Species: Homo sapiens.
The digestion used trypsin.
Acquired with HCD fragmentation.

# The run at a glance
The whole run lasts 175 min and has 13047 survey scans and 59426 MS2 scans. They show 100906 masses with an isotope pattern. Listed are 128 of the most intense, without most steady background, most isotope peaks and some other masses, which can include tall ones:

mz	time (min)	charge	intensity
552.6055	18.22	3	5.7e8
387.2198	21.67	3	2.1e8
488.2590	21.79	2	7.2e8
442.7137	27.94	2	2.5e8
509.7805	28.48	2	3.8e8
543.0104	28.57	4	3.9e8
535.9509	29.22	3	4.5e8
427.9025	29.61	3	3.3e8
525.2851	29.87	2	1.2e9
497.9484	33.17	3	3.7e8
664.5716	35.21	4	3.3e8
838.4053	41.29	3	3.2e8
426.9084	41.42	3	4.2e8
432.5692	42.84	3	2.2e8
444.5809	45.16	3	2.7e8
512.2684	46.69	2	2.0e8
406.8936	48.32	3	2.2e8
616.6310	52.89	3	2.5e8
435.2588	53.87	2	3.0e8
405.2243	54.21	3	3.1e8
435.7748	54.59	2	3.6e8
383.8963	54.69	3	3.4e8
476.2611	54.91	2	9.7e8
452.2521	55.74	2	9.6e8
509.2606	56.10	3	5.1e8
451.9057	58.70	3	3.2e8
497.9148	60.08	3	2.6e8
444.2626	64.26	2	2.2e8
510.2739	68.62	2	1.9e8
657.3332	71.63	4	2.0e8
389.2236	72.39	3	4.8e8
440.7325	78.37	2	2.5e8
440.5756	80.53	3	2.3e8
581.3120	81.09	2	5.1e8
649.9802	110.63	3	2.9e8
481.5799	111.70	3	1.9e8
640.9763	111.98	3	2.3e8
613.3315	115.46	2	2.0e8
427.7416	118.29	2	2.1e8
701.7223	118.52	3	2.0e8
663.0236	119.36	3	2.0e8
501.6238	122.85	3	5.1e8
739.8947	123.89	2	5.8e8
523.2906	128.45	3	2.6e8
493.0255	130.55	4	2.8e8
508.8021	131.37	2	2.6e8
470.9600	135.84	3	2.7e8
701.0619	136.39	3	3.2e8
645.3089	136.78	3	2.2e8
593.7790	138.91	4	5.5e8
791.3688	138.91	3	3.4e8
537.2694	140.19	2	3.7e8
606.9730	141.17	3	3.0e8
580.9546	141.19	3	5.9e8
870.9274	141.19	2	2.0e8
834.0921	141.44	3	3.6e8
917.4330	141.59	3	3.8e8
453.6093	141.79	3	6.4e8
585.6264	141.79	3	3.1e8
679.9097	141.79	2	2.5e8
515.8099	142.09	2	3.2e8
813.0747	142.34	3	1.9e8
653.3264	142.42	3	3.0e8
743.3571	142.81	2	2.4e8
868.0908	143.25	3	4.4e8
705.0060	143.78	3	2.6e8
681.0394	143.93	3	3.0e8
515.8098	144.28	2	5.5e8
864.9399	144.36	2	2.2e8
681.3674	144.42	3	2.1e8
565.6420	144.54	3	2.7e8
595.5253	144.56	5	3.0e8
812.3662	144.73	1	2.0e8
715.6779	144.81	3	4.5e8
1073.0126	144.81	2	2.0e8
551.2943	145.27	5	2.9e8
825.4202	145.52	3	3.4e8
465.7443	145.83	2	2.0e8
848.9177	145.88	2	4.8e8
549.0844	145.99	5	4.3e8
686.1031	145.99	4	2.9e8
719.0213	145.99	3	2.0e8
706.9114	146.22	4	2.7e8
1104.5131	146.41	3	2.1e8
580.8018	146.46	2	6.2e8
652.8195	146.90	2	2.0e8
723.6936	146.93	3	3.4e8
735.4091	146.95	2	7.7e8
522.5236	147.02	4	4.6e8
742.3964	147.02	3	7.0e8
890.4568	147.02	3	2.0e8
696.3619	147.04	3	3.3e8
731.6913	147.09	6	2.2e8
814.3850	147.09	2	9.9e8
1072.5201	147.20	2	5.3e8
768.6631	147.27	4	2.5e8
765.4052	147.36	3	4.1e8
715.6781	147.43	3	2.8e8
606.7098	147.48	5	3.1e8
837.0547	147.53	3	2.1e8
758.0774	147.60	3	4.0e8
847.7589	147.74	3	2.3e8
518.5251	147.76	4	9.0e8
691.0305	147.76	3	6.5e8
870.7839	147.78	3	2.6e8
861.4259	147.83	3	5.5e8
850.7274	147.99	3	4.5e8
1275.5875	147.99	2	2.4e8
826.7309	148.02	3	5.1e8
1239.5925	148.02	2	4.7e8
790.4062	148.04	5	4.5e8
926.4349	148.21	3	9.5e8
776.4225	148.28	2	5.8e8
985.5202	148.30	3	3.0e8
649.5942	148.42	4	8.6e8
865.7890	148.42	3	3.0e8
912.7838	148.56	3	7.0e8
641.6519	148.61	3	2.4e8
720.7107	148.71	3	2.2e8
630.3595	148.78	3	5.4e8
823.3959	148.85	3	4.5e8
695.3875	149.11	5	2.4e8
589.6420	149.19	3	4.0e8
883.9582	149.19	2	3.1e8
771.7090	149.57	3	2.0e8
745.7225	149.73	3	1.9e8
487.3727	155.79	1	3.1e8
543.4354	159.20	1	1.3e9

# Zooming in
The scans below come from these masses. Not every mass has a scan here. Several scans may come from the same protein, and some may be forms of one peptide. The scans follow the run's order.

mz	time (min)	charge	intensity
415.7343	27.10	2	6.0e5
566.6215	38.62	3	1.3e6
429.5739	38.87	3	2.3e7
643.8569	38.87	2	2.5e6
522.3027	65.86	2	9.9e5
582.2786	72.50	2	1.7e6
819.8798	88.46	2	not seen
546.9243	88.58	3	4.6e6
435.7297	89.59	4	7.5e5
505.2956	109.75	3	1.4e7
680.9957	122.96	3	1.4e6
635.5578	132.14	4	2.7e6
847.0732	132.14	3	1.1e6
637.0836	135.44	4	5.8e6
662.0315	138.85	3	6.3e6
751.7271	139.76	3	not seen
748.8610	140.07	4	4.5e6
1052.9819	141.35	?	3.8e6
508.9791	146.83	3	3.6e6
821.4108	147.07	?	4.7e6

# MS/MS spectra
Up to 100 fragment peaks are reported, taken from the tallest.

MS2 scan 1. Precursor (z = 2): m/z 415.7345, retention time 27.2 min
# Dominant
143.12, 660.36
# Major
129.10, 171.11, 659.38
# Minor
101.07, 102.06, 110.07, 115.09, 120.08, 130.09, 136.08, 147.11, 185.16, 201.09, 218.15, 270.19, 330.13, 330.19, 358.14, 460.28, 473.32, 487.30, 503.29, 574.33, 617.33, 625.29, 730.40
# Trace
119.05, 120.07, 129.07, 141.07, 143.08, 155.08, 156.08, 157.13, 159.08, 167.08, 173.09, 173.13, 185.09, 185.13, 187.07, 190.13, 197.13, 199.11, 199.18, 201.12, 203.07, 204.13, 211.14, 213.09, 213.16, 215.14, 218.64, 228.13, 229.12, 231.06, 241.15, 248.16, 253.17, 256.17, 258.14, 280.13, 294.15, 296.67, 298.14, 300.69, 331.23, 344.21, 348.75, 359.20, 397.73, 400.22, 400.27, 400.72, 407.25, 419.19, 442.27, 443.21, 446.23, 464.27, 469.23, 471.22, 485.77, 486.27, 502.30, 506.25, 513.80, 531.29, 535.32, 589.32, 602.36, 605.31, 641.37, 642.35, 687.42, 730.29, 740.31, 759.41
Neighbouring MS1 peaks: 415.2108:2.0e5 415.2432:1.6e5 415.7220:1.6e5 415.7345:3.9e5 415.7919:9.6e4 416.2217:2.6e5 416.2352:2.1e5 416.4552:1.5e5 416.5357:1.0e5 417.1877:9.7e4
Ion assignments: 102.06: Imm-E | 129.10: y1-H2O | 130.09: y1-NH3 | 143.12: a2 | 147.11: y1 | 171.11: b2 | 201.12: y2-NH3 | 218.15: y2 | 330.13: internal-AEE | 331.23: y3 | 442.27: y4-H2O | 460.28: y4 | 589.32: y5 | 642.35: y6-H2O | 660.36: y6
Peptide: AVAEELAK - high
From: FAST kinase domain-containing protein 4 (TBRG4, Q969Z0)

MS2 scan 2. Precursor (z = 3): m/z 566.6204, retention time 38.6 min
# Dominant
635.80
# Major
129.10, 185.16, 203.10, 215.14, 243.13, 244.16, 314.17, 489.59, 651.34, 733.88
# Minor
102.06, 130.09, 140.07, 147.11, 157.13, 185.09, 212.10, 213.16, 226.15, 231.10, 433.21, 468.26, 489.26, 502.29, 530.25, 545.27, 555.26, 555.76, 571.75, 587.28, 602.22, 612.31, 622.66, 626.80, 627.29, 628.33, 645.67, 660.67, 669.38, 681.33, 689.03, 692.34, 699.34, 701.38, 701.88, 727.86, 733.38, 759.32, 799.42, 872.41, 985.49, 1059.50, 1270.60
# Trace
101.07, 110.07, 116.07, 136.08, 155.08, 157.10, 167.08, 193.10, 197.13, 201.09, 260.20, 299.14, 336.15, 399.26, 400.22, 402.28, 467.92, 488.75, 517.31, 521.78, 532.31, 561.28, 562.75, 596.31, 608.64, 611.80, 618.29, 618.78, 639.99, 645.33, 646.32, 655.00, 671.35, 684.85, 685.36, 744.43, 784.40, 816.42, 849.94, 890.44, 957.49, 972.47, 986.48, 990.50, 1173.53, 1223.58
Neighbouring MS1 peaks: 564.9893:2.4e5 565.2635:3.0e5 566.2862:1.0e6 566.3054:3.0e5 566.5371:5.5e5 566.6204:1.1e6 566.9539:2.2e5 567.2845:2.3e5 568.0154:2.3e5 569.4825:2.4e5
Ion assignments: 101.07: Imm-Q | 102.06: Imm-E | 110.07: Imm-H | 129.10: y1-H2O | 130.09: y1-NH3 | 147.11: y1 | 215.14: a2 | 243.13: b2 | 299.14: internal-PNS | 314.17: b3 | 530.25: y9++ | 587.28: y10++ | 602.22: internal-PNSGMD | 626.80: y11-H2O++ | 627.29: y11-NH3++ | 635.80: y11++ | 669.38: y5 | 692.34: y12++ | 727.86: y13++ | 784.40: y6 | 972.47: y8 | 1059.50: y9 | 1270.60: y11
Peptide: LEAIPNSGMDHTQRK picked at isotope +1 - high
From: Choline transporter-like protein 1 (SLC44A1, Q8WWI5)

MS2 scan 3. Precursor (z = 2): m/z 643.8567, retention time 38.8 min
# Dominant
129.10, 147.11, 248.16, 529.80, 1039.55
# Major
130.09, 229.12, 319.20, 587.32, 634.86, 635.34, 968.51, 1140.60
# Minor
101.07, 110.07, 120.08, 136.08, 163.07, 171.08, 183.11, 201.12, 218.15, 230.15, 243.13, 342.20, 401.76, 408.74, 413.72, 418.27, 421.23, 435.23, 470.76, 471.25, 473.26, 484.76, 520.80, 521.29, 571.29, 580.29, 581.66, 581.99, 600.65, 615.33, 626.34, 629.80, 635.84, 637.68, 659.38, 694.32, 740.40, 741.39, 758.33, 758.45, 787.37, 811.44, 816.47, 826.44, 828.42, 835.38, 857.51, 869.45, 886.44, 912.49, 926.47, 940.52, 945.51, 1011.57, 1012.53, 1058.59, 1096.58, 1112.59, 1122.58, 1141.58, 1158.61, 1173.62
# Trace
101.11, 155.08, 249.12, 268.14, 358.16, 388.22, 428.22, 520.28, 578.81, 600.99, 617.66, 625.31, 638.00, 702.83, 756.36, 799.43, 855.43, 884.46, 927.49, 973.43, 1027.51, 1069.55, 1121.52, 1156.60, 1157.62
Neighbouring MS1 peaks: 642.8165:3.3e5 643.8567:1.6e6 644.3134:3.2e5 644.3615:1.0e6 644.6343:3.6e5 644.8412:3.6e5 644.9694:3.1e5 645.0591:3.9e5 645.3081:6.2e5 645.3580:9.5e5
Ion assignments: 101.07: Imm-Q | 101.11: Imm-K | 129.10: y1-H2O | 130.09: y1-NH3 | 147.11: y1 | 201.12: a2 | 229.12: b2 | 230.15: y2-H2O | 243.13: internal-LE | 248.16: y2 | 319.20: y3 | 342.20: b3 | 358.16: internal-DLE | 408.74: y7++ | 418.27: y4 | 435.23: b7++ | 473.26: y8++ | 484.76: b8++ | 520.28: b9++ | 520.80: y9-H2O++ | 521.29: y9-NH3++ | 529.80: y9++ | 578.81: y10-NH3++ | 587.32: y10++ | 634.86: precursor-H2O++ | 635.34: precursor-NH3++ | 741.39: b6 | 816.47: y7 | 869.45: b7 | 927.49: y8-H2O | 940.52: a8 | 945.51: y8 | 968.51: b8 | 1039.55: b9 | 1058.59: y9 | 1122.58: b10-H2O | 1140.60: b10 | 1156.60: y10-NH3 | 1173.62: y10
Peptide: IDLENRQVATK - high
From: Ras-related protein Rab-7a (RAB7A, P51149)

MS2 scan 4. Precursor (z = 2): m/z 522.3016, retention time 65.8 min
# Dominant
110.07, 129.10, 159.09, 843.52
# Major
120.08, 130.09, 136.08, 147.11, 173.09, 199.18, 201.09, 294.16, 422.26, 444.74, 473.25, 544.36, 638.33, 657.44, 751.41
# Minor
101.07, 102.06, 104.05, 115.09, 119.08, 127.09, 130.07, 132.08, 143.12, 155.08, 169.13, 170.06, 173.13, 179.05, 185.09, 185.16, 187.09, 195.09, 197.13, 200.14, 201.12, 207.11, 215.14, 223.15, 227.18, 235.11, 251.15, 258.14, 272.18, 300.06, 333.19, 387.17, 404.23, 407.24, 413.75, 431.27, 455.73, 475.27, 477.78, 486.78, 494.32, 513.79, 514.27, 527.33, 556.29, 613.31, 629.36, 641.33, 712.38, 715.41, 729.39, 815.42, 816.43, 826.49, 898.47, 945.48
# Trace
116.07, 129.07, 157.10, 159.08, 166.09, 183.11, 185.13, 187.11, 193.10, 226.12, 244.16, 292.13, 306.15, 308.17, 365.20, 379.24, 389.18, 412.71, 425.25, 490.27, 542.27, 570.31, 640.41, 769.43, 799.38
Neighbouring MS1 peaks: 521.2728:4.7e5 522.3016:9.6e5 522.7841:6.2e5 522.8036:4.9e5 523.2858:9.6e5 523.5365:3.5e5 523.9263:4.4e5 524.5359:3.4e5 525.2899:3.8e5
Ion assignments: 101.07: Imm-Q | 102.06: Imm-E | 129.10: y1-H2O | 130.09: y1-NH3 | 147.11: y1 | 159.09: Imm-W | 173.09: a2 | 199.18: internal-LL-CO | 201.09: b2 | 227.18: internal-LL | 258.14: y2-NH3 | 387.17: b3 | 413.75: y6-NH3++ | 422.26: y6++ | 431.27: y3 | 477.78: y7-H2O++ | 486.78: y7++ | 513.79: precursor-NH3++ | 527.33: y4-NH3 | 544.36: y4 | 640.41: y5-NH3 | 657.44: y5 | 769.43: b6 | 826.49: y6-NH3 | 843.52: y6
Peptide: AEWLLRQK - high
From: Serine/threonine-protein kinase TAO2 (TAOK2, Q9UL54)
Likely co-fragmented peptide: VGHLYAAWK [z=2] - 157.10: b2 | 294.16: b3 | 333.19: y2 | 404.23: y3 | 407.24: b4 | 475.27: y4 | 570.31: b5 | 638.33: y5 | 712.38: b7 | 751.41: y6

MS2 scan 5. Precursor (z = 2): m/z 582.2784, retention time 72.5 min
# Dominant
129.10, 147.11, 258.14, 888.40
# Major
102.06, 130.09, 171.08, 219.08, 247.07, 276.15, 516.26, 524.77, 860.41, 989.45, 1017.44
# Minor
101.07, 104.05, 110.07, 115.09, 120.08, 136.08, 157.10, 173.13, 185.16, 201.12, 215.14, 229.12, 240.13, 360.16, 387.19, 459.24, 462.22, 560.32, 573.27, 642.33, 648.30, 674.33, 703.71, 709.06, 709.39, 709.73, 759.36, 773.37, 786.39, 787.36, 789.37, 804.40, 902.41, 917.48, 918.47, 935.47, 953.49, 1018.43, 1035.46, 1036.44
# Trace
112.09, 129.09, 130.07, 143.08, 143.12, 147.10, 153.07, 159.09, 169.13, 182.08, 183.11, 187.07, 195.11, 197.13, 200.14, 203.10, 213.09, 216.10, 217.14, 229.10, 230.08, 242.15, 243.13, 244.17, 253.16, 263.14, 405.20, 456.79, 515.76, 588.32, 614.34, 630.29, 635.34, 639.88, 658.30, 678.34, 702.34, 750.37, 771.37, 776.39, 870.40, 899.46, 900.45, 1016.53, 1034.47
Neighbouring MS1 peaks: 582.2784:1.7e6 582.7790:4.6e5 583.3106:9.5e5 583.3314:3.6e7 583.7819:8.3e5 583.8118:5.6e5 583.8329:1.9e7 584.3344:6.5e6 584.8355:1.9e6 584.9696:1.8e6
Ion assignments: 102.06: Imm-E | 104.05: Imm-M | 112.09: Imm-R-NH3 | 129.10: y1-H2O | 130.09: y1-NH3 | 147.11: y1 | 159.09: Imm-W | 187.07: internal-GE | 219.08: a2 | 247.07: b2 | 258.14: y2-H2O | 276.15: y2 | 360.16: b3 | 387.19: y3-H2O | 405.20: y3 | 459.24: y7++ | 462.22: y4 | 515.76: y8-H2O++ | 516.26: b4 | 524.77: y8++ | 573.27: precursor-H2O++ | 630.29: y5-H2O | 648.30: y5 | 702.34: b5 | 759.36: b6 | 786.39: y6-H2O | 804.40: y6 | 860.41: a7 | 870.40: b7-H2O | 888.40: b7 | 900.45: y7-NH3 | 917.48: y7 | 989.45: a8 | 1017.44: b8
Peptide: DMIRWGEEK - high
From: Phosphomevalonate kinase (PMVK, Q15126)

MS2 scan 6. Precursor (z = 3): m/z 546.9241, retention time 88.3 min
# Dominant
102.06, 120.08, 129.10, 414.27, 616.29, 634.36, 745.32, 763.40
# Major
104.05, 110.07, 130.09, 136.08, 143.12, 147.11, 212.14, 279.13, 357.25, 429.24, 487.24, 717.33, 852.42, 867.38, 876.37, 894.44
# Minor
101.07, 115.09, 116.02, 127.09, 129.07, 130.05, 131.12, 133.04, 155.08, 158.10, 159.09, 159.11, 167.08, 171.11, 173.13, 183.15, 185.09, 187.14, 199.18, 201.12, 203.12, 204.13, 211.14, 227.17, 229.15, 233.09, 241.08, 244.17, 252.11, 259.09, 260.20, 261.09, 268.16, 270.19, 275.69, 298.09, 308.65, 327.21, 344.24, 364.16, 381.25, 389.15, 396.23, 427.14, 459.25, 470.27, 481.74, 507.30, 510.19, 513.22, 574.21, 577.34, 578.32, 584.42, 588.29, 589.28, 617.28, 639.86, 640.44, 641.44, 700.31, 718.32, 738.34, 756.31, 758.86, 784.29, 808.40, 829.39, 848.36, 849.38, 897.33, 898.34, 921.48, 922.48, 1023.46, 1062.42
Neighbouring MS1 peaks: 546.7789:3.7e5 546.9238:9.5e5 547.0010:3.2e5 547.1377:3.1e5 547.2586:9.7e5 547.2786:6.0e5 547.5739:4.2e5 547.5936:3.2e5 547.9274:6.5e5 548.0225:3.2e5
Ion assignments: 102.06: Imm-E | 104.05: Imm-M | 127.09: b2-NH3++ | 129.10: y1-H2O | 130.09: y1-NH3 | 133.04: Imm-C(cam) | 136.08: Imm-Y | 143.12: internal-LG-CO | 147.11: y1 | 155.08: internal-GP | 171.11: internal-LG | 183.15: internal-PL-CO | 211.14: internal-PL | 233.09: internal-EM-CO | 241.08: internal-EE-H2O | 259.09: internal-EE | 260.20: y2 | 261.09: internal-EM | 268.16: internal-GPL | 270.19: b2 | 308.65: b5++ | 327.21: b3 | 357.25: y3 | 364.16: b6-H2O++ | 414.27: y4 | 459.25: a4 | 487.24: b4 | 577.34: y5 | 588.29: a5 | 616.29: b5 | 634.36: y6 | 717.33: a6 | 745.32: b6 | 763.40: y7 | 876.37: b7 | 894.44: y8 | 1062.42: b9
Peptide: RLGC(cam)EEMEGYGPLK - high
From: 3-phosphoinositide-dependent protein kinase 1 (PDPK1, O15530) (or a close relative)

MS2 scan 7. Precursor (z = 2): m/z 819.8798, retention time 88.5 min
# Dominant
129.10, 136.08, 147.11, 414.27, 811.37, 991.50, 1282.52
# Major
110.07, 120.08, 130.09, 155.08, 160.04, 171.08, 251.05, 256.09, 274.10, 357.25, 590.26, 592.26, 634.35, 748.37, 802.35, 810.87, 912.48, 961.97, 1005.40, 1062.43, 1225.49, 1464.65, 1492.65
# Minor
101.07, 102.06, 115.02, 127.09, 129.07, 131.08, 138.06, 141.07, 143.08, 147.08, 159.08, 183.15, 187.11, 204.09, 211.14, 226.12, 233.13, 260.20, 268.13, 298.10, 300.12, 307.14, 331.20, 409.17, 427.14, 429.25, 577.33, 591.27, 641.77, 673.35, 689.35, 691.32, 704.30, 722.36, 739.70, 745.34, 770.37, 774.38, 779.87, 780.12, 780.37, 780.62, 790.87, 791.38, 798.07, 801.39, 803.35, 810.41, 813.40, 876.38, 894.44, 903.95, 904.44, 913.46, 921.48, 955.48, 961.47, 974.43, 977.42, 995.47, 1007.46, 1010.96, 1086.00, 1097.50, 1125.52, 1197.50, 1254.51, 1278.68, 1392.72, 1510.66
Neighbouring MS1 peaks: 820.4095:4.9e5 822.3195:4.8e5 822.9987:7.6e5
Same neutral mass as scan 6, at another charge and at about the same time. The peaks in common include that scan's b9, y1, y2, y3, y4, y5, y6 and y8.
Ion assignments: 102.06: Imm-E | 129.10: y1-H2O | 130.09: y1-NH3 | 136.08: Imm-Y | 147.11: y1 | 260.20: y2 | 357.25: y3 | 414.27: y4 | 577.33: y5 | 634.35: y6 | 641.77: b11++ | 810.87: precursor-H2O++ | 811.37: precursor-NH3++ | 876.38: b7 | 894.44: y8 | 977.42: a8 | 1005.40: b8 | 1062.43: b9 | 1197.50: a10 | 1225.49: b10 | 1282.52: b11 | 1464.65: y13-H2O | 1492.65: b13
Peptide: RLGC(cam)EEMEGYGPLK - high
From: 3-phosphoinositide-dependent protein kinase 1 (PDPK1, O15530) (or a close relative)

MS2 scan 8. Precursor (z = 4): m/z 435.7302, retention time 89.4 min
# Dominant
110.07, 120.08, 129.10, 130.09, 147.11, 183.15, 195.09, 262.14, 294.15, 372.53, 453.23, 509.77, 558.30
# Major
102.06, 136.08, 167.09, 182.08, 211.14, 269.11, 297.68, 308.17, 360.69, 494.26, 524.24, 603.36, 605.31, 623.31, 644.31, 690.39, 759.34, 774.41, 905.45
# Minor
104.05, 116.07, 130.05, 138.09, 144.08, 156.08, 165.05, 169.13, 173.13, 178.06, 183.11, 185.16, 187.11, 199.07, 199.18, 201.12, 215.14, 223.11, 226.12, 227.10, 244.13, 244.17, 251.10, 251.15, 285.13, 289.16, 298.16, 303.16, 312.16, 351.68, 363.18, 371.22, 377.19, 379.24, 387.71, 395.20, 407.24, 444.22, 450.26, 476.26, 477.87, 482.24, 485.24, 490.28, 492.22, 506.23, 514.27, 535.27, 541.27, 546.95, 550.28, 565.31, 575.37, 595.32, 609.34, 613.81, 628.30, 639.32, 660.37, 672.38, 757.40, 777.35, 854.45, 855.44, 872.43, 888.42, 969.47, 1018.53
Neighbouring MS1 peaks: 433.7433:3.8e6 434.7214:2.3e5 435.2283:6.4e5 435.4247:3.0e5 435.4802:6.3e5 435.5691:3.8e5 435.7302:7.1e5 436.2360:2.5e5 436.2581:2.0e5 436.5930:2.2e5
Ion assignments: 102.06: Imm-E | 104.05: Imm-M | 110.07: Imm-H | 129.10: a2 | 130.09: y1-NH3 | 147.11: y1 | 167.09: internal-GH-CO | 173.13: internal-LS-CO | 183.11: internal-LS-H2O | 183.15: internal-PL-CO | 195.09: internal-GH | 201.12: internal-LS | 211.14: internal-PL | 227.10: internal-EP | 244.13: y2-H2O | 251.15: internal-HL | 262.14: y2 | 294.15: b3 | 303.16: b6-H2O++ | 308.17: internal-GHL | 312.16: b6++ | 351.68: b7-H2O++ | 360.69: b7++ | 372.53: y9+++ | 379.24: a4 | 387.71: y6++ | 395.20: internal-GHLS | 407.24: b4 | 444.22: y7-H2O++ | 453.23: y7++ | 476.26: b5-H2O | 509.77: y8++ | 546.95: y14+++ | 558.30: y9++ | 595.32: a6 | 605.31: b6-H2O | 613.81: y10-H2O++ | 623.31: b6 | 660.37: y5 | 774.41: y6 | 888.42: y7-NH3 | 905.45: y7 | 1018.53: y8
Peptide: VGHLSEPLMNRLEDK picked at isotope +2 - high
From: FAST kinase domain-containing protein 4 (TBRG4, Q969Z0)

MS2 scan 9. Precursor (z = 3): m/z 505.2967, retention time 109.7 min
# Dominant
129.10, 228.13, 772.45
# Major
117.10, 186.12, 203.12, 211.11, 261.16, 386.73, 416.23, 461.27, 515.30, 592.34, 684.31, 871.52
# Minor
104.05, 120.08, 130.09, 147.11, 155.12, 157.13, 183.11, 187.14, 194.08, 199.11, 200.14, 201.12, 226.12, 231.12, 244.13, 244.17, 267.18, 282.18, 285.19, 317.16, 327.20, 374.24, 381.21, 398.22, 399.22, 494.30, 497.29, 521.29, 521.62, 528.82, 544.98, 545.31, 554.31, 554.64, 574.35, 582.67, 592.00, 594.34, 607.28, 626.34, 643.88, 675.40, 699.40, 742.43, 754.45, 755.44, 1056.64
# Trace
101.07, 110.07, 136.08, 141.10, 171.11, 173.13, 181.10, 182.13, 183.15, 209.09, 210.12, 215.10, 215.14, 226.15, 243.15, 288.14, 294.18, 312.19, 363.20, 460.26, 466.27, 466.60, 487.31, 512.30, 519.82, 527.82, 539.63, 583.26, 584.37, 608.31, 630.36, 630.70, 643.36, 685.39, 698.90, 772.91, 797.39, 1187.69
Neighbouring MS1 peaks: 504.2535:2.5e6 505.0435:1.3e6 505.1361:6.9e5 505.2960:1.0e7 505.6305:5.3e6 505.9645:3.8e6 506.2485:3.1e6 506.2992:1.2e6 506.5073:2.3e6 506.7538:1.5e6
Ion assignments: 101.07: Imm-Q | 104.05: Imm-M | 129.10: y1-H2O | 130.09: y1-NH3 | 147.11: y1 | 171.11: internal-PT-CO | 173.13: internal-IS-CO | 181.10: internal-PT-H2O | 183.11: internal-IS-H2O | 186.12: internal-GK | 187.14: internal-TI-CO | 199.11: internal-PT | 200.14: a2 | 201.12: internal-IS | 203.12: internal-VM-CO | 210.12: b2-H2O | 211.11: b2-NH3 | 215.14: internal-TI | 228.13: b2 | 231.12: internal-VM | 243.15: y2-H2O | 244.13: y2-NH3 | 261.16: y2 | 285.19: internal-GKV | 288.14: internal-VMG | 294.18: internal-PTI-H2O | 312.19: internal-PTI | 317.16: internal-MGK | 327.20: b3 | 363.20: b7-NH3++ | 374.24: y3 | 386.73: y7++ | 399.22: internal-PTIS | 416.23: internal-VMGK | 461.27: y4 | 512.30: internal-PTISI | 519.82: y10-H2O++ | 528.82: y10++ | 574.35: y5 | 594.34: y11++ | 626.34: b6-NH3 | 643.36: b6 | 643.88: y12++ | 675.40: y6 | 698.90: y13-H2O++ | 699.40: y13-NH3++ | 742.43: b7 | 754.45: y7-H2O | 772.45: y7 | 871.52: y8 | 1056.64: y10 | 1187.69: y11
Peptide: VQVMGKVPTISINK - high
From: Adenylyl cyclase-associated protein 1 (CAP1, Q01518)

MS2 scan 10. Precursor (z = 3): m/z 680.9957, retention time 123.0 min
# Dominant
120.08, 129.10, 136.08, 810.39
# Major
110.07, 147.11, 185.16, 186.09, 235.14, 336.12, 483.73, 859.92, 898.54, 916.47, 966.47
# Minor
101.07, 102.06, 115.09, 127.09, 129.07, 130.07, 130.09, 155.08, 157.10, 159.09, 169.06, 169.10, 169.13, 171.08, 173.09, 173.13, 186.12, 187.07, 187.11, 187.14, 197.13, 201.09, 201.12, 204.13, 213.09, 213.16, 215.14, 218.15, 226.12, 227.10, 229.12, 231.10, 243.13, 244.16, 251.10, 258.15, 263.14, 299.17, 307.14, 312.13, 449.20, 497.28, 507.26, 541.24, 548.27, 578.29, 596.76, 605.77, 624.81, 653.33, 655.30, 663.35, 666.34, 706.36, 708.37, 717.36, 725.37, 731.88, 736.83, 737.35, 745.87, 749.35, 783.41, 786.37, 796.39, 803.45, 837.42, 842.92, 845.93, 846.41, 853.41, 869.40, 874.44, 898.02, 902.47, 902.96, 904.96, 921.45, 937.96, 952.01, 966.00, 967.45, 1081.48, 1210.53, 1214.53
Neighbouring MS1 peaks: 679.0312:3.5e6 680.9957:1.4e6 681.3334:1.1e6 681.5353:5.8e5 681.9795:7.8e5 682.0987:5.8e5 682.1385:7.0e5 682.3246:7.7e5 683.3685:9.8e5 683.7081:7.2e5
Ion assignments: 101.07: Imm-Q | 120.08: Imm-F | 129.10: y1-H2O | 130.09: y1-NH3 | 136.08: Imm-Y | 147.11: y1 | 186.09: internal-GAG | 307.14: y2 | 336.12: b3 | 449.20: b4 | 507.26: y4 | 548.27: b5 | 578.29: y5 | 725.37: y6 | 853.41: y7
Peptide: DGYIVVGAGNNQQFATVC(cam)K - high
From: Succinyl-CoA:glutarate CoA-transferase (SUGCT, Q9HAC7)

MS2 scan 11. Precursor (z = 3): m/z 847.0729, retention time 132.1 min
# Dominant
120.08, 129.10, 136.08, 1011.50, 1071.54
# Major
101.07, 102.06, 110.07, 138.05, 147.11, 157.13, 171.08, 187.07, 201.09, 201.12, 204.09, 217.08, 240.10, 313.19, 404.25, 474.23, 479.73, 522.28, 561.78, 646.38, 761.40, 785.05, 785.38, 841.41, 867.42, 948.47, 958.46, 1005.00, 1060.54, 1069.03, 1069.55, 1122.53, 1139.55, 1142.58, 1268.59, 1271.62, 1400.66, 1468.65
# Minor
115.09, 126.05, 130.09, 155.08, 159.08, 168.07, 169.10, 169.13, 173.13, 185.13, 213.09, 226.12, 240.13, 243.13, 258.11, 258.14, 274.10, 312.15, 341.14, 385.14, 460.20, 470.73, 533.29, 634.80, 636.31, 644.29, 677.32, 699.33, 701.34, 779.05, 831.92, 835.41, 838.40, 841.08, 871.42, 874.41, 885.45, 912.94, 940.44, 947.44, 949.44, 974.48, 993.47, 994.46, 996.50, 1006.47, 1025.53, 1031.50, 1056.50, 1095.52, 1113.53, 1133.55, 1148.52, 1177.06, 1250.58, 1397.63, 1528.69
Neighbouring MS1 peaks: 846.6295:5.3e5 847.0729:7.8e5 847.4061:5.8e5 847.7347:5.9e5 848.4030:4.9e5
Ion assignments: 101.07: Imm-Q | 102.06: Imm-E | 129.10: y1-H2O | 130.09: y1-NH3 | 136.08: Imm-Y | 147.11: y1 | 157.13: internal-LA-CO | 159.08: a2 | 173.13: internal-SI-CO | 185.13: internal-LA | 187.07: b2 | 201.09: internal-AE | 201.12: internal-SI | 217.08: internal-SE | 240.10: internal-EQ-H2O | 243.13: internal-LE | 258.11: internal-EQ | 258.14: y2-H2O | 274.10: b3 | 313.19: internal-QLA | 385.14: b4-H2O | 404.25: y3 | 470.73: b9-H2O++ | 479.73: b9++ | 533.29: y4 | 561.78: y9-NH3++ | 634.80: y10++ | 636.31: b12++ | 644.29: b6 | 646.38: y5 | 699.33: y11++ | 761.40: y6 | 785.05: y20+++ | 841.08: precursor-H2O+++ | 841.41: precursor-NH3+++ | 871.42: b8 | 912.94: y15++ | 940.44: b9-H2O | 947.44: b17++ | 948.47: y16++ | 958.46: b9 | 994.46: y8-NH3 | 996.50: y17-NH3++ | 1005.00: y17++ | 1011.50: y8 | 1060.54: y18-NH3++ | 1069.03: y18++ | 1071.54: b10 | 1122.53: y9-NH3 | 1133.55: y19++ | 1139.55: y9 | 1142.58: b11 | 1177.06: y20++ | 1250.58: y10-H2O | 1268.59: y10 | 1271.62: b12 | 1397.63: y11 | 1400.66: b13
Peptide: ADSEQLARSIAEEQYSDLEKEK - high
From: Rho-associated protein kinase 2 (ROCK2, O75116)

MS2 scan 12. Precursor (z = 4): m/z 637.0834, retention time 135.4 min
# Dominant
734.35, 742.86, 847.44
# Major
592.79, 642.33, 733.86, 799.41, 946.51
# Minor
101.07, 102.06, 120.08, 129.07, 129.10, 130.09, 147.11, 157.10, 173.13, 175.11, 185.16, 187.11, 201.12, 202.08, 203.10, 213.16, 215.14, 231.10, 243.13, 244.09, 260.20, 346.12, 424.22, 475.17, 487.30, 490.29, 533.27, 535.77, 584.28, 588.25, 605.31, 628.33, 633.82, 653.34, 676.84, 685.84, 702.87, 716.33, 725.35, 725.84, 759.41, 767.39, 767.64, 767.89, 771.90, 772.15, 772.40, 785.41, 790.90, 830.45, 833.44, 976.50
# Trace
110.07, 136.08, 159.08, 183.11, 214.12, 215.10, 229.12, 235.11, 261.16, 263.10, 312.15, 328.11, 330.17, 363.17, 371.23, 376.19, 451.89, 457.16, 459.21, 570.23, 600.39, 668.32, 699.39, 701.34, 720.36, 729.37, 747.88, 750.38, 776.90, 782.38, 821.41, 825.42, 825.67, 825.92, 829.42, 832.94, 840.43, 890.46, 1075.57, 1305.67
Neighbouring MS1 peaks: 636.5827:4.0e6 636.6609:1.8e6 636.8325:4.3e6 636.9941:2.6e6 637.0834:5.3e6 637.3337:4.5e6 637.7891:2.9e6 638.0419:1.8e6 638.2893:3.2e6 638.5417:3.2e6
Ion assignments: 101.07: Imm-Q | 102.06: Imm-E | 129.10: y1-H2O | 130.09: y1-NH3 | 147.11: y1 | 185.16: internal-LV-CO | 187.11: internal-VS | 201.12: internal-VE-CO | 202.08: internal-SN | 203.10: internal-TE-CO | 213.16: internal-LV | 214.12: internal-NV | 215.14: internal-IE-CO | 229.12: internal-VE | 231.10: internal-TE | 243.13: internal-IE | 244.09: internal-EN | 260.20: y2 | 328.11: internal-EDT-H2O | 346.12: internal-EDT | 371.23: y3-H2O | 424.22: y7++ | 459.21: internal-IEDT | 475.17: internal-EDTE | 490.29: y4 | 533.27: b13+++ | 535.77: b8++ | 584.28: b9-NH3++ | 592.79: b9++ | 605.31: y5 | 633.82: b10-NH3++ | 642.33: b10++ | 676.84: b11-H2O++ | 685.84: b11++ | 699.39: b5 | 733.86: b12-H2O++ | 734.35: y6 | 742.86: b12++ | 790.90: b13-NH3++ | 799.41: b13++ | 840.43: b14-NH3++ | 847.44: y7 | 946.51: y8
Peptide: KWRVENQENVSNLVIEDTELK picked at isotope +2 - high
From: Adenylyl cyclase-associated protein 1 (CAP1, Q01518)

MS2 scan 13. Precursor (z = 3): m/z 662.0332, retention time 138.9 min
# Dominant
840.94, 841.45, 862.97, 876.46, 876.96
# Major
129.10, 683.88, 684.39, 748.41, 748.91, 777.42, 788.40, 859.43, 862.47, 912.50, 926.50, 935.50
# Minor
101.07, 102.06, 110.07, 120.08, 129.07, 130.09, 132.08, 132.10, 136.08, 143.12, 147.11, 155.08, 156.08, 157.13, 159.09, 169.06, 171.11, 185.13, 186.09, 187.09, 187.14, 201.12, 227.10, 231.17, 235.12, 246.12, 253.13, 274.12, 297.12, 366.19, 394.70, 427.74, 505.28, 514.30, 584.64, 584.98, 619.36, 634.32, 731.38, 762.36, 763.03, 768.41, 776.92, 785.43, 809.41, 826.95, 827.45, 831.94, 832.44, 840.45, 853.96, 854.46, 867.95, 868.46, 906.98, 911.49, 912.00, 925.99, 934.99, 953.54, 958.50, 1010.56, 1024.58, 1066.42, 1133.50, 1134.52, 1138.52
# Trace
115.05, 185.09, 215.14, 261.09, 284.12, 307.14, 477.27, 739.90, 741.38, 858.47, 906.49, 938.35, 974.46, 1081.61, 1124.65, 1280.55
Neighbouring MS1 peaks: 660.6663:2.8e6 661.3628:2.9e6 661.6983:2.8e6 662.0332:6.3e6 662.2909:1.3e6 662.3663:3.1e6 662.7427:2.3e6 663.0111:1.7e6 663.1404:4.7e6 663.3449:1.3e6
Ion assignments: no assignments
Peptide: none found

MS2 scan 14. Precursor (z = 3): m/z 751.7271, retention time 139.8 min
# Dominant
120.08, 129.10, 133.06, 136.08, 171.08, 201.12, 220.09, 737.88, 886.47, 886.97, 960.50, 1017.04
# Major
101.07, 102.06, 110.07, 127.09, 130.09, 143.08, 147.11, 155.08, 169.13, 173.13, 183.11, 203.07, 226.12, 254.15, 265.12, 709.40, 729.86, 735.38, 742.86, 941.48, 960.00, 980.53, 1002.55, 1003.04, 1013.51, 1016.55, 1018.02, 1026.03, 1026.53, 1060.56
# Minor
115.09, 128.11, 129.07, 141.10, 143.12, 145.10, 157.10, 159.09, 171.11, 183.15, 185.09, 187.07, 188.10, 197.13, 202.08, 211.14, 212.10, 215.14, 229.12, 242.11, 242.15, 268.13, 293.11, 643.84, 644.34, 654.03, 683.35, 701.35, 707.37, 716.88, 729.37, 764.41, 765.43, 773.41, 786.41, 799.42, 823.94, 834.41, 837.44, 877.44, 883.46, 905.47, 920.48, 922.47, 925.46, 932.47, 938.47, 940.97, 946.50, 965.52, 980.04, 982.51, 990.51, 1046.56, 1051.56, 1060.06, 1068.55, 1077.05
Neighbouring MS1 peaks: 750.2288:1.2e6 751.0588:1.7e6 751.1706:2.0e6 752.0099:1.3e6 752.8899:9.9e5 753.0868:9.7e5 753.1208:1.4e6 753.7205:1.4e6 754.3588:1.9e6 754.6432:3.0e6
Ion assignments: 120.08: Imm-F | 133.06: y1 | 173.13: a2 | 183.11: b2-H2O | 201.12: b2 | 202.08: y2-H2O | 203.07: y2-NH3 | 220.09: y2 | 254.15: b3-H2O | 773.41: b8 | 883.46: y16++ | 886.47: b17++ | 886.97: b17++ 13C | 932.47: y17-NH3++ | 940.97: y17++ | 941.48: y17++ 13C | 960.00: b18++ | 960.50: b18++ 13C | 990.51: y18++ | 1016.55: b19++ | 1017.04: b19++ 13C | 1026.03: y19++ | 1026.53: b10-NH3 | 1051.56: b20-NH3++ | 1060.06: b20++ | 1060.56: b20++ 13C
Peptide: VTAVDVSTNRSVRASIDFLSN picked at isotope +2 - fairly high
From: Heat shock 70 kDa protein 12B (HSPA12B, Q96MM6)

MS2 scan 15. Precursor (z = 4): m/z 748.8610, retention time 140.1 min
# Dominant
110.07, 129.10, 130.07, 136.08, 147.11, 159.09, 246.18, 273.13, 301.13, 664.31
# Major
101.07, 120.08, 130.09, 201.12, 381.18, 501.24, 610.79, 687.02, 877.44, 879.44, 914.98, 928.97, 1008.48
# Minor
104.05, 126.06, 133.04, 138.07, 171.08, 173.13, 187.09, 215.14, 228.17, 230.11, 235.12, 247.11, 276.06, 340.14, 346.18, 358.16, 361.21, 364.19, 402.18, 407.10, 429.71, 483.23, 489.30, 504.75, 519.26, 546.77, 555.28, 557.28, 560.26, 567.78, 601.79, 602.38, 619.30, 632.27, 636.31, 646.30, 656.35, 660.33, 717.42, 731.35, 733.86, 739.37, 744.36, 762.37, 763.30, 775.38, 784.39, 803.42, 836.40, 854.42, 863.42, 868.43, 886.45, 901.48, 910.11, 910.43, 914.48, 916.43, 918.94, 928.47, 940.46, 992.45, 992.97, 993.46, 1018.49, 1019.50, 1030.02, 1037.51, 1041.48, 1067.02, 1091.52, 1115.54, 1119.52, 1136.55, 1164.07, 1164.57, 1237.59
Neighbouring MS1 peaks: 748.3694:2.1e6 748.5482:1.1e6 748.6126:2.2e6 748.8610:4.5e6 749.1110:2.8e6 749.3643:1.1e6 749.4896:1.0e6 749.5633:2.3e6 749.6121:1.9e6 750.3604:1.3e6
Ion assignments: 101.07: Imm-Q | 104.05: Imm-M | 110.07: Imm-H | 120.08: Imm-F | 129.10: y1-H2O | 130.09: y1-NH3 | 133.04: Imm-C(cam) | 136.08: Imm-Y | 147.11: y1 | 159.09: Imm-W | 173.13: internal-TV-CO | 201.12: internal-TV | 228.17: y2-H2O | 230.11: internal-TQ | 235.12: internal-PH | 246.18: y2 | 273.13: a2 | 276.06: internal-C(cam)D | 301.13: b2 | 346.18: internal-YTV-H2O | 361.21: y3 | 364.19: internal-YTV | 381.18: b6++ | 402.18: b3 | 407.10: internal-MC(cam)D | 429.71: b7++ | 483.23: b4-H2O | 489.30: y4 | 501.24: b4 | 504.75: y8++ | 546.77: b9++ | 557.28: internal-PPPHQ | 560.26: y9-NH3++ | 601.79: b10-H2O++ | 602.38: y5 | 610.79: b10++ | 619.30: y10++ | 636.31: a5 | 646.30: b5-H2O | 656.35: internal-PPPHQV | 660.33: b11++ | 664.31: b5 | 717.42: y6 | 733.86: b12++ | 775.38: b13-H2O++ | 784.39: b13++ | 836.40: y13++ | 868.43: b14-H2O++ | 877.44: y7 | 918.94: b15-H2O++ | 1008.48: y8 | 1018.49: y16++ | 1067.02: y17++ | 1115.54: y18++ | 1119.52: y9-NH3 | 1136.55: y9 | 1164.07: y19++ | 1164.57: y19++ 13C | 1237.59: y10
Peptide: HYTVYPPPHQVFTWTQMC(cam)DIKDVK picked at isotope +2 - high
From: Uracil-DNA glycosylase (UNG, P13051)

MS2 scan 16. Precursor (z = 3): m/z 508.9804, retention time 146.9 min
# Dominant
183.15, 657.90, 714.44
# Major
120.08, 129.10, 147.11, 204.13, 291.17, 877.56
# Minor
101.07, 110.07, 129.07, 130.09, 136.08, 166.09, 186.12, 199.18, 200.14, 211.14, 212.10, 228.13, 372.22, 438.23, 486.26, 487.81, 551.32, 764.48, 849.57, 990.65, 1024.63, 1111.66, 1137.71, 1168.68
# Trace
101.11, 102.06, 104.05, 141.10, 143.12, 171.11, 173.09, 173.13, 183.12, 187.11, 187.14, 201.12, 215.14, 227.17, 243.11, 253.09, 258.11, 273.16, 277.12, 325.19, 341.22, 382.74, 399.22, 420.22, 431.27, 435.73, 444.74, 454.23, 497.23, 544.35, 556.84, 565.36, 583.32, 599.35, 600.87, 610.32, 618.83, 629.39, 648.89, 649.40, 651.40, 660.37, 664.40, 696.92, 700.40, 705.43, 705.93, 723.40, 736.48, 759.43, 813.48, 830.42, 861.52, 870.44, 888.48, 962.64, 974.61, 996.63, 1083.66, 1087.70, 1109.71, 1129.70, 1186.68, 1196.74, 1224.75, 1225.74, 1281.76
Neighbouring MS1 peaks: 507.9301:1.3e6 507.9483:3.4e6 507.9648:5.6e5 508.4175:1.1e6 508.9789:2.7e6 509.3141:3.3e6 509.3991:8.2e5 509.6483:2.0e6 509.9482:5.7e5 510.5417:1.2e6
Ion assignments: 101.07: internal-GA-CO | 101.11: Imm-K | 120.08: Imm-F | 129.07: internal-GA | 129.10: y1-H2O | 130.09: y1-NH3 | 143.12: internal-LG-CO | 147.11: y1 | 171.11: internal-LG | 183.15: a2 | 186.12: y2-H2O | 187.11: y2-NH3 | 199.18: internal-LL-CO | 204.13: y2 | 211.14: b2 | 227.17: internal-LL | 228.13: internal-LGG | 273.16: y3-H2O | 291.17: y3 | 325.19: b4 | 420.22: y4-H2O | 431.27: b9++ | 438.23: y4 | 487.81: b10++ | 544.35: b11++ | 551.32: y5 | 556.84: y10-NH3++ | 565.36: y10++ | 600.87: y11++ | 629.39: y12++ | 648.89: y13-H2O++ | 649.40: y13-H2O++ 13C | 657.90: y13++ | 664.40: y6 | 705.43: y14-H2O++ | 705.93: y14-NH3++ | 714.44: y14++ | 861.52: b9 | 974.61: b10 | 1087.70: b11 | 1129.70: y10
Peptide: PLGGAPRLVLLFSGK - high
From: Phosphomevalonate kinase (PMVK, Q15126)

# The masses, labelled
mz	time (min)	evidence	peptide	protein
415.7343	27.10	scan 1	AVAEELAK	TBRG4
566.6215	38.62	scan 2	LEAIPNSGMDHTQRK picked at isotope +1	SLC44A1
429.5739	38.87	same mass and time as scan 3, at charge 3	IDLENRQVATK	RAB7A
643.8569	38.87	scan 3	IDLENRQVATK	RAB7A
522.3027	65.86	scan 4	AEWLLRQK	TAOK2
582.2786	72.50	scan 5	DMIRWGEEK	PMVK
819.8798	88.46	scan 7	RLGC(cam)EEMEGYGPLK	PDPK1 (or a close relative)
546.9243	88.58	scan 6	RLGC(cam)EEMEGYGPLK	PDPK1 (or a close relative)
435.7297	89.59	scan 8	VGHLSEPLMNRLEDK picked at isotope +2	TBRG4
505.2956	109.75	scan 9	VQVMGKVPTISINK	CAP1
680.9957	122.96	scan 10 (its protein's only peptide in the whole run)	DGYIVVGAGNNQQFATVC(cam)K	SUGCT (rests on one peptide)
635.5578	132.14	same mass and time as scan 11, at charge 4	ADSEQLARSIAEEQYSDLEKEK	ROCK2
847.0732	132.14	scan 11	ADSEQLARSIAEEQYSDLEKEK	ROCK2
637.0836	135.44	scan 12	KWRVENQENVSNLVIEDTELK picked at isotope +2	CAP1
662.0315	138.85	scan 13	unknown	-
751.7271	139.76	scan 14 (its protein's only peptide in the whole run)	VTAVDVSTNRSVRASIDFLSN picked at isotope +2	HSPA12B (rests on one peptide)
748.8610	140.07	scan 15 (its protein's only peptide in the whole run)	HYTVYPPPHQVFTWTQMC(cam)DIKDVK picked at isotope +2	UNG (rests on one peptide)
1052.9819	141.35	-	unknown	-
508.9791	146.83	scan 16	PLGGAPRLVLLFSGK	PMVK
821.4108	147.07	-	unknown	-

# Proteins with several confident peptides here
- Scans 1 and 8: 2 peptides of FAST kinase domain-containing protein 4 (TBRG4, Q969Z0). These scans cover residues 231-245 and 624-631 of its 631 residues.
- Scans 5 and 16: 2 peptides of Phosphomevalonate kinase (PMVK, Q15126). These scans cover residues 3-17 and 75-83 of its 192 residues.
- Scans 9 and 12: 2 peptides of Adenylyl cyclase-associated protein 1 (CAP1, Q01518). These scans cover residues 328-348 and 399-412 of its 475 residues.